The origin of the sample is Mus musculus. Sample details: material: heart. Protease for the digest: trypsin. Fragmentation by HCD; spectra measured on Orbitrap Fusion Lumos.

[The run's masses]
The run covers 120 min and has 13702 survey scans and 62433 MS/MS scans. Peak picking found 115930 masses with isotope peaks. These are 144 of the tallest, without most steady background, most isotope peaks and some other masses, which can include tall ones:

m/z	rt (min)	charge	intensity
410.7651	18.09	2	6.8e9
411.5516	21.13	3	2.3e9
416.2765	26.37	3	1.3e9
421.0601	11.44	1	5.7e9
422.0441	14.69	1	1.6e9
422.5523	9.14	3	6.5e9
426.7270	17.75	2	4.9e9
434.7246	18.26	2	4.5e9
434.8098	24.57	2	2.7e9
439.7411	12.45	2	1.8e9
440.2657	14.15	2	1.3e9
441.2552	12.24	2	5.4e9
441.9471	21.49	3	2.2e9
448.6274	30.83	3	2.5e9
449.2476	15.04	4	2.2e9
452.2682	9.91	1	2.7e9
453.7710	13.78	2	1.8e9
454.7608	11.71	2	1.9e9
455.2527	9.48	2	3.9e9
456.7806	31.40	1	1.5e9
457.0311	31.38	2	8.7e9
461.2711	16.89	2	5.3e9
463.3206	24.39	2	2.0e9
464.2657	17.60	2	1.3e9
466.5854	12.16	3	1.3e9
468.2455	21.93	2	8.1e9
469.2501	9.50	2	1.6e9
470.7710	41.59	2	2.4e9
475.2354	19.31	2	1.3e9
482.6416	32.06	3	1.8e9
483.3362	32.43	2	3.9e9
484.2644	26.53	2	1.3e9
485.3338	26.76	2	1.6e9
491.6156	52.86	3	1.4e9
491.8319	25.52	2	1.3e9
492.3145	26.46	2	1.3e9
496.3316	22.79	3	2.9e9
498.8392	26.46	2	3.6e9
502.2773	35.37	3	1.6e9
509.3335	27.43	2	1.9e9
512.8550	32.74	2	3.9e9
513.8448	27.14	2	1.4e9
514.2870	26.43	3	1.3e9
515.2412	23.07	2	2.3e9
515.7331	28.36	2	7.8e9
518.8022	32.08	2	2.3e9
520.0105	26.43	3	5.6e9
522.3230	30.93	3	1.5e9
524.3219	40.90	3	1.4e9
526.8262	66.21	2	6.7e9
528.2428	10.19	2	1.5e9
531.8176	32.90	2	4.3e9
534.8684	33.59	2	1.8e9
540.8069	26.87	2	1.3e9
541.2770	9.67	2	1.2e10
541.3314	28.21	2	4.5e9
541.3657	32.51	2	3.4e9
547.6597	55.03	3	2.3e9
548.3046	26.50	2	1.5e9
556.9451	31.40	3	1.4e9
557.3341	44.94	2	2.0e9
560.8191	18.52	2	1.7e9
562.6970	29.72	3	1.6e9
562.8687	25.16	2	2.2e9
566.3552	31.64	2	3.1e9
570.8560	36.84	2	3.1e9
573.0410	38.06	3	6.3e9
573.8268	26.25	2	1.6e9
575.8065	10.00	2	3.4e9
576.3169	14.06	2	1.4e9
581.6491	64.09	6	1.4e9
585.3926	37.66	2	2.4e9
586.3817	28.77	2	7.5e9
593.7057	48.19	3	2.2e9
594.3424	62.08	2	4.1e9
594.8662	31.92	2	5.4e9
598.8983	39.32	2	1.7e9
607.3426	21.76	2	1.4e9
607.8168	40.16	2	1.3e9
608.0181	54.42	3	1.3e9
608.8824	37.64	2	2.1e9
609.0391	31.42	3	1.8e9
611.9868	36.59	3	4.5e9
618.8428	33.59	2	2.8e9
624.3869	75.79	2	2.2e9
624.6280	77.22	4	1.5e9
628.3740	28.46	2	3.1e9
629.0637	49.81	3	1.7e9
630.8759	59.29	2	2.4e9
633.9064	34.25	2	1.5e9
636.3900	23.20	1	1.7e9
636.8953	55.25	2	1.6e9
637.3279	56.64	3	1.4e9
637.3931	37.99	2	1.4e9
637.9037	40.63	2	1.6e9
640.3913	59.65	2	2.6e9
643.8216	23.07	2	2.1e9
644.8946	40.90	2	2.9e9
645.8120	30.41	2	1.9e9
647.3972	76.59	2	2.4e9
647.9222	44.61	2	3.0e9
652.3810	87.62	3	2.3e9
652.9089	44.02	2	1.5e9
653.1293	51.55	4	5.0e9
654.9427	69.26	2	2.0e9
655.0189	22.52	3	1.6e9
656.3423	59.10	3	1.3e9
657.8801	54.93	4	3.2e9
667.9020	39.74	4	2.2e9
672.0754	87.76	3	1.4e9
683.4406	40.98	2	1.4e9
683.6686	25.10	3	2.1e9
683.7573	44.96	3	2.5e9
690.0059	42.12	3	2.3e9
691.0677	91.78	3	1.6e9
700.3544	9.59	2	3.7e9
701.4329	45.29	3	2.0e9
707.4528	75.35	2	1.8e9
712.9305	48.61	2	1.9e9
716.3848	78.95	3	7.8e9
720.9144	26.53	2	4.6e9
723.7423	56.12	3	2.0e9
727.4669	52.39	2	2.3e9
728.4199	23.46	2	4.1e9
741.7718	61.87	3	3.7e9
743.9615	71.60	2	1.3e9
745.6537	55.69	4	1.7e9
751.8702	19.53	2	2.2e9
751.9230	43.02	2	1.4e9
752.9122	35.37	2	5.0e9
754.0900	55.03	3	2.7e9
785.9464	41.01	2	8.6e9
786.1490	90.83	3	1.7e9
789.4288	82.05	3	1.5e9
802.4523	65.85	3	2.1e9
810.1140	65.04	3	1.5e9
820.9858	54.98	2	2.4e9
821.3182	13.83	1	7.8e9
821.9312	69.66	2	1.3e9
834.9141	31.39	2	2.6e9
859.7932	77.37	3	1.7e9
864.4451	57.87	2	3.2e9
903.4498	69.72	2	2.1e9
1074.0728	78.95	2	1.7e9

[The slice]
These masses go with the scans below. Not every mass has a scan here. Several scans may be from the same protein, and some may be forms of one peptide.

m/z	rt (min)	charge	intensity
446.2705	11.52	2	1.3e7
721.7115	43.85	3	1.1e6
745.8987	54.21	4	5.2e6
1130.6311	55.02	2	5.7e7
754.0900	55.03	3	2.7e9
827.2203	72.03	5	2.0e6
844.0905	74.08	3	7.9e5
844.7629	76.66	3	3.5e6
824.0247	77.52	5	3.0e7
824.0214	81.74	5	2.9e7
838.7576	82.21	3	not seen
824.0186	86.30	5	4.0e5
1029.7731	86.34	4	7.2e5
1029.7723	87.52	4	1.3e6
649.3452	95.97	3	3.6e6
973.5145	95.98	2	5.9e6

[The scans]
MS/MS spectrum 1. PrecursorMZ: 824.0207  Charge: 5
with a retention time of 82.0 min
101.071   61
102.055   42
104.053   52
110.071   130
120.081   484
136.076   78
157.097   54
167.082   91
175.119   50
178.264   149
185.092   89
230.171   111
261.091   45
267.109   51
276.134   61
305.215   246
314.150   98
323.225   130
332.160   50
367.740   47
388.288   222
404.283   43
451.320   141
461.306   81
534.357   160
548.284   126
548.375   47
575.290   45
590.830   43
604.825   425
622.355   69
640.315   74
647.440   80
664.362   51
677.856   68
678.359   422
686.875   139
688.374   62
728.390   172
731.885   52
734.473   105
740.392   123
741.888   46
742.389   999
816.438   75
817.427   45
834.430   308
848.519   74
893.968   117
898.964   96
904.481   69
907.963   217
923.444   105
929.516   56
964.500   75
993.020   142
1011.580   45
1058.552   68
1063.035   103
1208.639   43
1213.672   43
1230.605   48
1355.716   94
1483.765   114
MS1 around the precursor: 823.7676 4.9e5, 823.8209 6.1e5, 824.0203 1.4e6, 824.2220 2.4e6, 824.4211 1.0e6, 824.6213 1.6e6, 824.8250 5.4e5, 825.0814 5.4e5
What it could be:
* (+304.21)-FRC(+57.02)PETLFQPSFIGMESAGIHETTYNSIM(+15.99)K(+304.21), probability 0.85
Ion assignments: 101.071 = imm(Q) | 102.055 = imm(E) | 104.053 = imm(M) | 110.071 = imm(H) | 120.081 = imm(F) | 136.076 = imm(Y) | 157.097 = PS-CO internal | 167.082 = PS-H2O internal | 185.092 = PS internal | 261.091 = ME internal | 267.109 = HE internal | 276.134 = FQ internal | 305.215 = cleaved tag | 314.150 = PSF-H2O internal | 332.160 = PSF internal | 451.320 = y1 | 534.357 = y2-CH4SO | 548.284 = b6^2 | 604.825 = b7^2 | 647.440 = y3-CH4SO | 678.359 = b8^2 | 734.473 = y4-CH4SO | 742.389 = b9^2 | 834.430 = b11^2 | 848.519 = y5-CH4SO | 898.964 = b12-H2O^2 | 907.963 = b12^2 | 964.500 = b13^2 | 993.020 = b14^2 | 1011.580 = y6-CH4SO | 1058.552 = b15^2 | 1208.639 = b7 | 1213.672 = y8-CH4SO | 1230.605 = b19^2 | 1355.716 = b8 | 1483.765 = b9

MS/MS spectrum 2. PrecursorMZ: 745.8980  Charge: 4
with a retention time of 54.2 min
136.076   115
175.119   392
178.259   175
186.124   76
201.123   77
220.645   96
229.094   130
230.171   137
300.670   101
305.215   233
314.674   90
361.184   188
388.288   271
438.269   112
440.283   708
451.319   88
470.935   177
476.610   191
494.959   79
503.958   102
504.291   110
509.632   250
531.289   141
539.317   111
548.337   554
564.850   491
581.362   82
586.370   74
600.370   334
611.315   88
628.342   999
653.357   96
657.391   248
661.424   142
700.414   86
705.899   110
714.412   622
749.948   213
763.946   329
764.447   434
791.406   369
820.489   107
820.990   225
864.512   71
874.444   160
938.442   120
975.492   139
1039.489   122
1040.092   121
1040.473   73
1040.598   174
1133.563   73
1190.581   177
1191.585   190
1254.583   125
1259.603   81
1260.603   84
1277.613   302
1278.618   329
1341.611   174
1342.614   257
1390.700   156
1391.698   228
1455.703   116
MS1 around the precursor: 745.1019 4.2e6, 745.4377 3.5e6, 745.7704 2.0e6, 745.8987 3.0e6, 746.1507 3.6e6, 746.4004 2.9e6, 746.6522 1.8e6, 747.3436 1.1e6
What it could be:
* (+304.21)-K(+304.21)DLYANNVLSGGTTM(+15.99)YPGIADR, probability 0.99
Ion assignments: 136.076 = imm(Y) | 175.119 = y1 | 305.215 = cleaved tag | 314.674 = y6^2 | 361.184 = y3 | 531.289 = y5 | 564.850 = b4^2 | 600.370 = b5^2 | 611.315 = y6-NH3 | 628.342 = y6 | 657.391 = b6^2 | 705.899 = b7-NH3^2 | 714.412 = b7^2 | 763.946 = b8^2 | 764.447 = b8^2 isotope | 791.406 = y7 | 820.489 = b9^2 | 874.444 = y8-CH4SO | 938.442 = y8 | 975.492 = y9-CH4SO | 1039.489 = y9 | 1133.563 = y11-CH4SO | 1190.581 = y12-CH4SO | 1191.585 = y12-CH4SO isotope | 1254.583 = y12 | 1277.613 = y13-CH4SO | 1278.618 = y13-CH4SO isotope | 1341.611 = y13 | 1342.614 = y13 isotope | 1390.700 = y14-CH4SO | 1391.698 = y14-CH4SO isotope

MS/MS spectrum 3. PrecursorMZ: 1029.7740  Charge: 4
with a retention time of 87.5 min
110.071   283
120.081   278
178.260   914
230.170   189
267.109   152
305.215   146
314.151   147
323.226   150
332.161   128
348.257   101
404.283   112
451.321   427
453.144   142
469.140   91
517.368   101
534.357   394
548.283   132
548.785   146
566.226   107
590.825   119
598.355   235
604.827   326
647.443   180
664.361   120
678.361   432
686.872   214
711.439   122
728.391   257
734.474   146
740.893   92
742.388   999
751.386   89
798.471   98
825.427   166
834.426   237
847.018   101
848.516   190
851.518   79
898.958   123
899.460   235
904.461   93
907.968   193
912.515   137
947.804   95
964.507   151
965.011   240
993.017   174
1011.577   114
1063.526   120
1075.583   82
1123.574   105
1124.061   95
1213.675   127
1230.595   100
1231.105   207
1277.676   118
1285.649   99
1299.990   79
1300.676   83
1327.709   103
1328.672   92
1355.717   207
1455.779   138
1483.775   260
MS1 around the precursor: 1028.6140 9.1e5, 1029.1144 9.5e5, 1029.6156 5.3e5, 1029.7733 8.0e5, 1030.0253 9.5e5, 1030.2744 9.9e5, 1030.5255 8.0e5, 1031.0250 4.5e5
Same neutral mass as scan 1, at another charge, but 6 min later. Recurring here: scan 1's b9, b9^2, b11^2, b12^2, b13^2, b14^2, b19^2 and y1.
What it could be:
* (+304.21)-FRC(+57.02)PETLFQPSFIGMESAGIHETTYNSIM(+15.99)K(+304.21), probability 0.99
Ion assignments: 110.071 = imm(H) | 120.081 = imm(F) | 267.109 = HE internal | 305.215 = cleaved tag | 314.151 = PSF-H2O internal | 332.161 = PSF internal | 451.321 = y1 | 534.357 = y2-CH4SO | 548.283 = b6^2 | 548.785 = b6^2 isotope | 598.355 = y2 | 604.827 = b7^2 | 647.443 = y3-CH4SO | 678.361 = b8^2 | 711.439 = y3 | 734.474 = y4-CH4SO | 742.388 = b9^2 | 751.386 = b3-NH3 | 798.471 = y4 | 825.427 = b11-H2O^2 | 834.426 = b11^2 | 848.516 = y5-CH4SO | 898.958 = b12-H2O^2 | 899.460 = b12-NH3^2 | 907.968 = b12^2 | 912.515 = y5 | 964.507 = b13^2 | 965.011 = b13^2 isotope | 993.017 = b14^2 | 1011.577 = y6-CH4SO | 1075.583 = y6 | 1213.675 = y8-CH4SO | 1230.595 = b19^2 | 1231.105 = b19^2 isotope | 1277.676 = y8 | 1327.709 = a8 | 1355.717 = b8 | 1455.779 = a9 | 1483.775 = b9

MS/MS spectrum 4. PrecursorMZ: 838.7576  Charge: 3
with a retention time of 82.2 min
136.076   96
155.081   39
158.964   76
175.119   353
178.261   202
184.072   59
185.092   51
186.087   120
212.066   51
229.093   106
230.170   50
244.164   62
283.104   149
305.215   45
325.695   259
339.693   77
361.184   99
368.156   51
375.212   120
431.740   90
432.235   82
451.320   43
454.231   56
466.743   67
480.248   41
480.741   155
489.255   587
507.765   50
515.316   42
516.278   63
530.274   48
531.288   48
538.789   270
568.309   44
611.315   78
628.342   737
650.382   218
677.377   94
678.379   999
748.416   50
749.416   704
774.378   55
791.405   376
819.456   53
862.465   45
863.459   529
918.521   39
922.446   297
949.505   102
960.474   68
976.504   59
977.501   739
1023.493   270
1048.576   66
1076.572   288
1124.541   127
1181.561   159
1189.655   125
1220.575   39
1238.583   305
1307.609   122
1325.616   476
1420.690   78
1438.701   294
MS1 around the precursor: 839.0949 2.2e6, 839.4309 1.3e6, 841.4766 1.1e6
Compared with scan 2, this peptide measures about 466.31 Da lighter. Shared peaks include that scan's y1, y3, y5, y6 and y7.
What it could be:
* (+304.21)-D(-18.01)LYANNVLSGGTTMYPGIADR, probability 0.90
Ion assignments: 136.076 = imm(Y) | 155.081 = PG internal | 175.119 = y1 | 186.087 = AN internal | 229.093 = NN internal | 305.215 = cleaved tag | 361.184 = y3 | 454.231 = PGIAD internal | 515.316 = b2 | 531.288 = y5 | 611.315 = y6-NH3 | 628.342 = y6 | 650.382 = a3 | 678.379 = b3 | 749.416 = b4 | 774.378 = y7-NH3 | 791.405 = y7 | 863.459 = b5 | 922.446 = y8 | 949.505 = a6 | 960.474 = b6-NH3 | 977.501 = b6 | 1023.493 = y9 | 1048.576 = a7 | 1076.572 = b7 | 1124.541 = y10 | 1181.561 = y11 | 1189.655 = b8 | 1220.575 = y12-H2O | 1238.583 = y12 | 1307.609 = y13-H2O | 1325.616 = y13 | 1420.690 = y14-H2O | 1438.701 = y14

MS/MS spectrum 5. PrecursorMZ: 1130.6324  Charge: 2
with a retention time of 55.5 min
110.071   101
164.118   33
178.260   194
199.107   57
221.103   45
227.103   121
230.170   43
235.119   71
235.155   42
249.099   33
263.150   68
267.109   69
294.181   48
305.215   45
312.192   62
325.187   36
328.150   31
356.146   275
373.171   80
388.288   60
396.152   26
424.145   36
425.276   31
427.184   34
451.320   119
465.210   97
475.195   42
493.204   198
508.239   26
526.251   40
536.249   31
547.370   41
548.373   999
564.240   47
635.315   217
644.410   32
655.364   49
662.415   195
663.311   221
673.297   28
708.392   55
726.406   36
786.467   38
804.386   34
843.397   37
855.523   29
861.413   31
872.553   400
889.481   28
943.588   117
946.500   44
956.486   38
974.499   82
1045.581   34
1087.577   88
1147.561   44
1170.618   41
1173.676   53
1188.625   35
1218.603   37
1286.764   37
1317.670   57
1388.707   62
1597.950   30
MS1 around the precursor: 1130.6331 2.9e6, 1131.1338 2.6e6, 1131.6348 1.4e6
What it could be:
* VAPEEHPTLLTEAPLNPK(+304.21), probability 0.99
Ion assignments: 110.071 = imm(H) | 199.107 = PT internal | 227.103 = PE internal | 235.119 = HP internal | 249.099 = EH-H2O internal | 267.109 = EH internal | 294.181 = PTL-H2O internal | 305.215 = cleaved tag | 312.192 = PTL internal | 325.187 = PLN internal | 356.146 = PEE internal | 396.152 = EEH internal | 425.276 = PTLL internal | 427.184 = APEE internal | 451.320 = y1 | 465.210 = EHPT internal | 493.204 = PEEH internal | 508.239 = b5-H2O | 526.251 = b5 | 548.373 = y2 | 635.315 = a6 | 644.410 = y3-H2O | 655.364 = PTLLTE internal | 662.415 = y3 | 663.311 = b6 | 843.397 = b8-H2O | 855.523 = y5-NH3 | 861.413 = b8 | 872.553 = y5 | 943.588 = y6 | 946.500 = a9 | 956.486 = b9-H2O | 974.499 = b9 | 1045.581 = y16^2 | 1087.577 = b10 | 1170.618 = b11-H2O | 1173.676 = y8 | 1188.625 = b11 | 1286.764 = y9 | 1317.670 = b12 | 1388.707 = b13 | 1597.950 = y12

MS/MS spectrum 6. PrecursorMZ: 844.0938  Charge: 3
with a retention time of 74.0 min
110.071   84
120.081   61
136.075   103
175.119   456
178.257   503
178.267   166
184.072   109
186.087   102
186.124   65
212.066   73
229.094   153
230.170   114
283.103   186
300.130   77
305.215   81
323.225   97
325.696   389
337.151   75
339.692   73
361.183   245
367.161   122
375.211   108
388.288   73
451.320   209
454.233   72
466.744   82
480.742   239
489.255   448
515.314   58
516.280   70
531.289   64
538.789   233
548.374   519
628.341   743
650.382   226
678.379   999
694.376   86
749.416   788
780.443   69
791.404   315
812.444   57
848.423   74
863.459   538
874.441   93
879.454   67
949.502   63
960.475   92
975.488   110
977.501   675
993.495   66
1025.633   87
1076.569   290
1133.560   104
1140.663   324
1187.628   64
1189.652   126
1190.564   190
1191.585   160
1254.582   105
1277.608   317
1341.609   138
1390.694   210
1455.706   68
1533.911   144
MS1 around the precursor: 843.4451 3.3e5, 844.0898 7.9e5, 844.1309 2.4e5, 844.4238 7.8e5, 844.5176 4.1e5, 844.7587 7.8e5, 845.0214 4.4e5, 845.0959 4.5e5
Relative to scan 4, this peptide measures about 16.01 Da heavier. Shared peaks include scan 4's b6, b7, b8, y1, y3, y5, y6 and y7. Shifted by that mass: scan 4's y12 to 1254.582, y13 to 1341.609.
What it could be:
* (+304.21)-D(-18.01)LYANNVLSGGTTM(+15.99)YPGIADR, probability 0.90
Ion assignments: 136.075 = imm(Y) | 175.119 = y1 | 186.087 = AN internal | 229.094 = NN internal | 300.130 = ANN internal | 305.215 = cleaved tag | 361.183 = y3 | 454.233 = PGIAD internal | 515.314 = b2 | 531.289 = y5 | 628.341 = y6 | 650.382 = a3 | 678.379 = b3 | 749.416 = b4 | 791.404 = y7 | 863.459 = b5 | 874.441 = y8-CH4SO | 949.502 = a6 | 960.475 = b6-NH3 | 975.488 = y9-CH4SO | 977.501 = b6 | 1076.569 = b7 | 1133.560 = y11-CH4SO | 1189.652 = b8 | 1254.582 = y12 | 1277.608 = y13-CH4SO | 1341.609 = y13 | 1390.694 = y14-CH4SO

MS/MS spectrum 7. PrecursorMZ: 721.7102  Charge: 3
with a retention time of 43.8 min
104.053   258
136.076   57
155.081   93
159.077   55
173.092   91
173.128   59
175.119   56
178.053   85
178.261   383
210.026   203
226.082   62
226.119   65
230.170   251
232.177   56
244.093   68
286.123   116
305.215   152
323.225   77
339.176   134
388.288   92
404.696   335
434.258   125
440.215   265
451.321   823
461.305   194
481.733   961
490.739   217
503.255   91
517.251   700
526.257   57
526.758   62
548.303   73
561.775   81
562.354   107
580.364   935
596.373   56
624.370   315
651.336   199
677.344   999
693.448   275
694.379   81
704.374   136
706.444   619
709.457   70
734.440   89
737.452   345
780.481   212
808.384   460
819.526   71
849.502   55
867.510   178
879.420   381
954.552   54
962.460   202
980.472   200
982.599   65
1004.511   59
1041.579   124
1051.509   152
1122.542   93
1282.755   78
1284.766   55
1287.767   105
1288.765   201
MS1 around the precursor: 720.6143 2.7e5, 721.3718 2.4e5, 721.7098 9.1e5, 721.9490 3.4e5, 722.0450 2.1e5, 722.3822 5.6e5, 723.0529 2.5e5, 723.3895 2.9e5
What it could be:
* (+304.21)-ENEMATAASSSSLEK(+304.21), probability 0.99
Ion assignments: 104.053 = imm(M) | 155.081 = AT-H2O internal | 159.077 = AS internal | 173.092 = AT internal | 226.082 = NE-H2O internal | 244.093 = NE internal | 305.215 = cleaved tag | 434.258 = b1 | 451.321 = y1 | 548.303 = b2 | 562.354 = y2-H2O | 580.364 = y2 | 677.344 = b3 | 693.448 = y3 | 780.481 = y4 | 808.384 = b4 | 849.502 = y5-H2O | 867.510 = y5 | 879.420 = b5 | 954.552 = y6 | 962.460 = b6-H2O | 980.472 = b6 | 1041.579 = y7 | 1051.509 = b7 | 1122.542 = b8

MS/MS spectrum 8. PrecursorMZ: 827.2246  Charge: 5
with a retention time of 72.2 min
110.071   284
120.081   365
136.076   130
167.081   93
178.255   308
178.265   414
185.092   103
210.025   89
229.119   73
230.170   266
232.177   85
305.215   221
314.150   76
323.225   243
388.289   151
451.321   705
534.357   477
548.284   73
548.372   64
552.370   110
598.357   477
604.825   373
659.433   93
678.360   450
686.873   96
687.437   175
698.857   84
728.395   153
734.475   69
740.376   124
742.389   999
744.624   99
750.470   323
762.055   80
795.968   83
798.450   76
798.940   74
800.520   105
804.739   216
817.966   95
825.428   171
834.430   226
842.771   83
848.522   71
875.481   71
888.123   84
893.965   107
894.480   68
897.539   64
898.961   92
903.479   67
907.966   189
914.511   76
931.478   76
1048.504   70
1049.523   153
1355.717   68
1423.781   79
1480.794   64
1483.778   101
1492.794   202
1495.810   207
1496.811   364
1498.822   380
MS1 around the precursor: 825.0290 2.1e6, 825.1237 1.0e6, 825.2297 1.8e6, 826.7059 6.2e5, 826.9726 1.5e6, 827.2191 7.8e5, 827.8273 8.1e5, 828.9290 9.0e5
Compared with scan 1, the neutral mass is about 16.02 Da heavier. The peaks in common include that scan's b7^2, b8, b8^2, b9, b9^2, b11^2, b12^2 and y1.
What it could be:
* (+304.21)-FRC(+57.02)PETLFQPSFIGM(+15.99)ESAGIHETTYNSIM(+15.99)K(+304.21), probability 0.90
Ion assignments: 110.071 = imm(H) | 120.081 = imm(F) | 136.076 = imm(Y) | 167.081 = PS-H2O internal | 185.092 = PS internal | 305.215 = cleaved tag | 451.321 = y1 | 534.357 = y2-CH4SO | 548.284 = b6^2 | 598.357 = y2 | 604.825 = b7^2 | 678.360 = b8^2 | 734.475 = y4-CH4SO | 742.389 = b9^2 | 825.428 = b11-H2O^2 | 834.430 = b11^2 | 848.522 = y5-CH4SO | 898.961 = b12-H2O^2 | 907.966 = b12^2 | 1355.717 = b8 | 1483.778 = b9

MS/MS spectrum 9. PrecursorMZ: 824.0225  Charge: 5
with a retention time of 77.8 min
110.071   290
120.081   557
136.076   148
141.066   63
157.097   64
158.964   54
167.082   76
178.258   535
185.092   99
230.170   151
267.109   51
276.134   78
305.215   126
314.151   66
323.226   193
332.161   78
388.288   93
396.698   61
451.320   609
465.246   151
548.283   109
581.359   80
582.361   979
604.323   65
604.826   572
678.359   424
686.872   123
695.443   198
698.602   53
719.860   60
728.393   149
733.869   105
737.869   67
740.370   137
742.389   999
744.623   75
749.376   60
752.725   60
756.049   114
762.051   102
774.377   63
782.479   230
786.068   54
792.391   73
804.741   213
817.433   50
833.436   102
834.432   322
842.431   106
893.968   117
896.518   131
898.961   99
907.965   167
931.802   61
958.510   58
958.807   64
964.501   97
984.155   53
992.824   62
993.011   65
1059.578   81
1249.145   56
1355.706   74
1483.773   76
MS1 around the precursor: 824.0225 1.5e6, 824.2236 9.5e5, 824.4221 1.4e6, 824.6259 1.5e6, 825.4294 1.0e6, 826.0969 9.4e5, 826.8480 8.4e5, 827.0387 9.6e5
The same precursor as scan 1, but 4 min earlier. A modification may sit on another residue here, which would move the fragments between the two sites. The peaks in common include scan 1's b8^2, b9, b9^2, b11^2, b12^2, b13^2, b14^2 and y1.
What it could be:
* (+304.21)-FRC(+57.02)PETLFQPSFIGM(+15.99)ESAGIHETTYNSIMK(+304.21), probability 0.90
Ion assignments: 110.071 = imm(H) | 120.081 = imm(F) | 136.076 = imm(Y) | 157.097 = PS-CO internal | 167.082 = PS-H2O internal | 185.092 = PS internal | 267.109 = HE internal | 276.134 = FQ internal | 305.215 = cleaved tag | 314.151 = PSF-H2O internal | 332.161 = PSF internal | 451.320 = y1 | 548.283 = b6^2 | 582.361 = y2 | 604.826 = b7^2 | 678.359 = b8^2 | 695.443 = y3 | 733.869 = b9-NH3^2 | 742.389 = b9^2 | 782.479 = y4 | 834.432 = b11^2 | 896.518 = y5 | 898.961 = b12-H2O^2 | 907.965 = b12^2 | 964.501 = b13^2 | 993.011 = b14^2 | 1059.578 = y6 | 1355.706 = b8 | 1483.773 = b9

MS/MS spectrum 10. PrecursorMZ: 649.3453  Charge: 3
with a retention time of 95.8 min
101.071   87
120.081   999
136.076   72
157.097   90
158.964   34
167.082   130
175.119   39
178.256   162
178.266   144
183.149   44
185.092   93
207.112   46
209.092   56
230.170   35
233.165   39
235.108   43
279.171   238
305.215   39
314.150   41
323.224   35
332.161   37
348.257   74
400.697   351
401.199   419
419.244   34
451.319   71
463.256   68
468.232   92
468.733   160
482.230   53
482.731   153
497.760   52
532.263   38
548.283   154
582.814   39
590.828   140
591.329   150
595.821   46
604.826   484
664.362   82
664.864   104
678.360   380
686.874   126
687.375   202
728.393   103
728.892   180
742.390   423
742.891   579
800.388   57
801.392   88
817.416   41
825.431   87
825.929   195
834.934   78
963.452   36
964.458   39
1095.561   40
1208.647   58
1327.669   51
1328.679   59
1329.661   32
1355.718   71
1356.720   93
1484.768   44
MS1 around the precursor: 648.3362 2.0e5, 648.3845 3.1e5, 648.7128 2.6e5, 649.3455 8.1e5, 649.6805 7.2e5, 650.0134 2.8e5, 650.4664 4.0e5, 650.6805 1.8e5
Relative to scan 3, this peptide measures about 2170.05 Da lighter. Recurring here: that scan's b6^2, b7^2, b8, b8^2 and b9^2.
What it could be:
* (+304.21)-FRC(+57.02)PETLFQPSFI, probability 0.99
Ion assignments: 101.071 = imm(Q) | 120.081 = imm(F) | 279.171 = y2 | 305.215 = cleaved tag | 314.150 = PSF-H2O internal | 332.161 = PSF internal | 463.256 = y4 | 497.760 = b5^2 | 548.283 = b6^2 | 595.821 = b7-H2O^2 | 604.826 = b7^2 | 678.360 = b8^2 | 742.390 = b9^2 | 742.891 = b9^2 isotope | 825.431 = b11-H2O^2 | 1095.561 = b6 | 1208.647 = b7 | 1355.718 = b8 | 1356.720 = b8 isotope

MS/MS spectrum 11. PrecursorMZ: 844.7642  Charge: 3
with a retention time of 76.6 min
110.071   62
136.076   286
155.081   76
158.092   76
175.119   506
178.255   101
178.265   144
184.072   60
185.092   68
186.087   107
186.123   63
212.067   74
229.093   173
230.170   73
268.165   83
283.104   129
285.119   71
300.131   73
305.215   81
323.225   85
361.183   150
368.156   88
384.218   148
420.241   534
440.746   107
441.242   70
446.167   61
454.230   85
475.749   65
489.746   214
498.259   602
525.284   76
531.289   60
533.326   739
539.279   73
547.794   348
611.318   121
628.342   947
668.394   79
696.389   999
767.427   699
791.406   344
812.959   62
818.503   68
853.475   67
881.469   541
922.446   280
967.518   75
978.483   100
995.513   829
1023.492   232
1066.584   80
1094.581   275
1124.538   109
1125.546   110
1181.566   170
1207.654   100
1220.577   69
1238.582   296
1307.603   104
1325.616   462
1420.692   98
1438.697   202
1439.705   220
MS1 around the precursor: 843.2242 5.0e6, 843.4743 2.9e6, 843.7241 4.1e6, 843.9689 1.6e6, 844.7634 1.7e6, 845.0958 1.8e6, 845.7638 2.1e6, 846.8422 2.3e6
Compared with scan 4, the neutral mass is about 18.02 Da heavier. Shared peaks include scan 4's y7, y8, y9, y10, y11, y12, y13 and y14. Shifted by that mass: scan 4's b2 to 533.326, b3 to 696.389, b4 to 767.427, b5 to 881.469, b6 to 995.513.
What it could be:
* (+304.21)-DLYANNVLSGGTTMYPGIADR, probability 0.99
Ion assignments: 136.076 = imm(Y) | 155.081 = PG internal | 158.092 = y1-NH3 | 175.119 = y1 | 186.087 = AN internal | 229.093 = NN internal | 268.165 = PGI internal | 300.131 = ANN internal | 305.215 = cleaved tag | 361.183 = y3 | 420.241 = b1 | 454.230 = PGIAD internal | 531.289 = y5 | 533.326 = b2 | 611.318 = y6-NH3 | 628.342 = y6 | 668.394 = a3 | 696.389 = b3 | 767.427 = b4 | 791.406 = y7 | 853.475 = a5 | 881.469 = b5 | 922.446 = y8 | 967.518 = a6 | 978.483 = b6-NH3 | 995.513 = b6 | 1023.492 = y9 | 1066.584 = a7 | 1094.581 = b7 | 1124.538 = y10 | 1125.546 = y10 isotope | 1181.566 = y11 | 1207.654 = b8 | 1220.577 = y12-H2O | 1238.582 = y12 | 1307.603 = y13-H2O | 1325.616 = y13 | 1420.692 = y14-H2O | 1438.697 = y14 | 1439.705 = y14 isotope

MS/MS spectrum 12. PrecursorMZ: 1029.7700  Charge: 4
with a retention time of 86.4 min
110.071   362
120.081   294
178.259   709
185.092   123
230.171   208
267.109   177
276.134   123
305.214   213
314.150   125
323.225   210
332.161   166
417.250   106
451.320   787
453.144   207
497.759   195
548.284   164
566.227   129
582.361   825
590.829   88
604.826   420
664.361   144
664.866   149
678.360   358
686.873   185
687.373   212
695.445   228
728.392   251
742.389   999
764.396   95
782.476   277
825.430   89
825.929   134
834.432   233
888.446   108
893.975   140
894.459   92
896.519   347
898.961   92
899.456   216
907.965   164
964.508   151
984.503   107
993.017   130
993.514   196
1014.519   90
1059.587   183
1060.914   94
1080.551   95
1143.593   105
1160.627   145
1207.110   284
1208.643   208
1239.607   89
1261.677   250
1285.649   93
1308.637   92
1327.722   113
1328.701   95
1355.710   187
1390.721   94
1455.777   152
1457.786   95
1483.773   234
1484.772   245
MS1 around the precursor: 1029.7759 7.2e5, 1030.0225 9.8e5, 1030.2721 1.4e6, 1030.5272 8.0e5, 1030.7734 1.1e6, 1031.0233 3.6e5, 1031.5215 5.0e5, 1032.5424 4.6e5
Same precursor as scan 3. A modification may sit on another residue here, which would move the fragments between the two sites. Shared peaks include that scan's b8^2, b9, b9^2, b11^2, b12^2, b13^2, b14^2 and y1.
What it could be:
* (+304.21)-FRC(+57.02)PETLFQPSFIGM(+15.99)ESAGIHETTYNSIMK(+304.21), probability 0.99
Ion assignments: 110.071 = imm(H) | 120.081 = imm(F) | 185.092 = PS internal | 267.109 = HE internal | 276.134 = FQ internal | 305.214 = cleaved tag | 314.150 = PSF-H2O internal | 332.161 = PSF internal | 451.320 = y1 | 497.759 = b5^2 | 548.284 = b6^2 | 582.361 = y2 | 604.826 = b7^2 | 678.360 = b8^2 | 695.445 = y3 | 742.389 = b9^2 | 764.396 = y10^2 | 782.476 = y4 | 825.430 = b11-H2O^2 | 825.929 = b11-H2O^2 isotope | 834.432 = b11^2 | 896.519 = y5 | 898.961 = b12-H2O^2 | 899.456 = b12-NH3^2 | 907.965 = b12^2 | 964.508 = b13^2 | 984.503 = b14-NH3^2 | 993.017 = b14^2 | 993.514 = b14^2 isotope | 1059.587 = y6 | 1160.627 = y7 | 1208.643 = b7 | 1261.677 = y8 | 1308.637 = y21-NH3^2 | 1327.722 = a8 | 1355.710 = b8 | 1390.721 = y9 | 1455.777 = a9 | 1483.773 = b9 | 1484.772 = b9 isotope

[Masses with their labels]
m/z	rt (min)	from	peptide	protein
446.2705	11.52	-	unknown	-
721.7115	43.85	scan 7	(+304.21)-ENEMATAASSSSLEK(+304.21)	Acta2 (or a close relative)
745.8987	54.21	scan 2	(+304.21)-K(+304.21)DLYANNVLSGGTTM(+15.99)YPGIADR	Acta2 (or a close relative)
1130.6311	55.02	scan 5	VAPEEHPTLLTEAPLNPK(+304.21)	Acta2 (or a close relative)
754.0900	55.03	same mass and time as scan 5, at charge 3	VAPEEHPTLLTEAPLNPK(+304.21)	Acta2 (or a close relative)
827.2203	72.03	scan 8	(+304.21)-FRC(+57.02)PETLFQPSFIGM(+15.99)ESAGIHETTYNSIM(+15.99)K(+304.21)	Acta2 (or a close relative)
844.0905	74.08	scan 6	(+304.21)-D(-18.01)LYANNVLSGGTTM(+15.99)YPGIADR	Acta2 (or a close relative)
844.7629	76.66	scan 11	(+304.21)-DLYANNVLSGGTTMYPGIADR	Acta2 (or a close relative)
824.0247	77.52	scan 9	(+304.21)-FRC(+57.02)PETLFQPSFIGM(+15.99)ESAGIHETTYNSIMK(+304.21)	Acta2 (or a close relative)
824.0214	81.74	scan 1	(+304.21)-FRC(+57.02)PETLFQPSFIGMESAGIHETTYNSIM(+15.99)K(+304.21)	Acta2 (or a close relative)
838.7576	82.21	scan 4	(+304.21)-D(-18.01)LYANNVLSGGTTMYPGIADR	Acta2 (or a close relative)
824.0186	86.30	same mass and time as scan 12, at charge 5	(+304.21)-FRC(+57.02)PETLFQPSFIGM(+15.99)ESAGIHETTYNSIMK(+304.21)	Acta2 (or a close relative)
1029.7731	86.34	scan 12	(+304.21)-FRC(+57.02)PETLFQPSFIGM(+15.99)ESAGIHETTYNSIMK(+304.21)	Acta2 (or a close relative)
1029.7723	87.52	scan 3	(+304.21)-FRC(+57.02)PETLFQPSFIGMESAGIHETTYNSIM(+15.99)K(+304.21)	Acta2 (or a close relative)
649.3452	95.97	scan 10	(+304.21)-FRC(+57.02)PETLFQPSFI	Acta2 (or a close relative)
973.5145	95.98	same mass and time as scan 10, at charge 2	(+304.21)-FRC(+57.02)PETLFQPSFI	Acta2 (or a close relative)

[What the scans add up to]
- Scans 1, 2, 3, 4, 5, 6, 7, 8, 9, 10, 11 and 12: 6 peptides of Actin, aortic smooth muscle (Acta2, P62737). These scans cover residues 98-115, 226-240, 257-286 and 293-314 of its 377 residues. Each could also come from a close relative.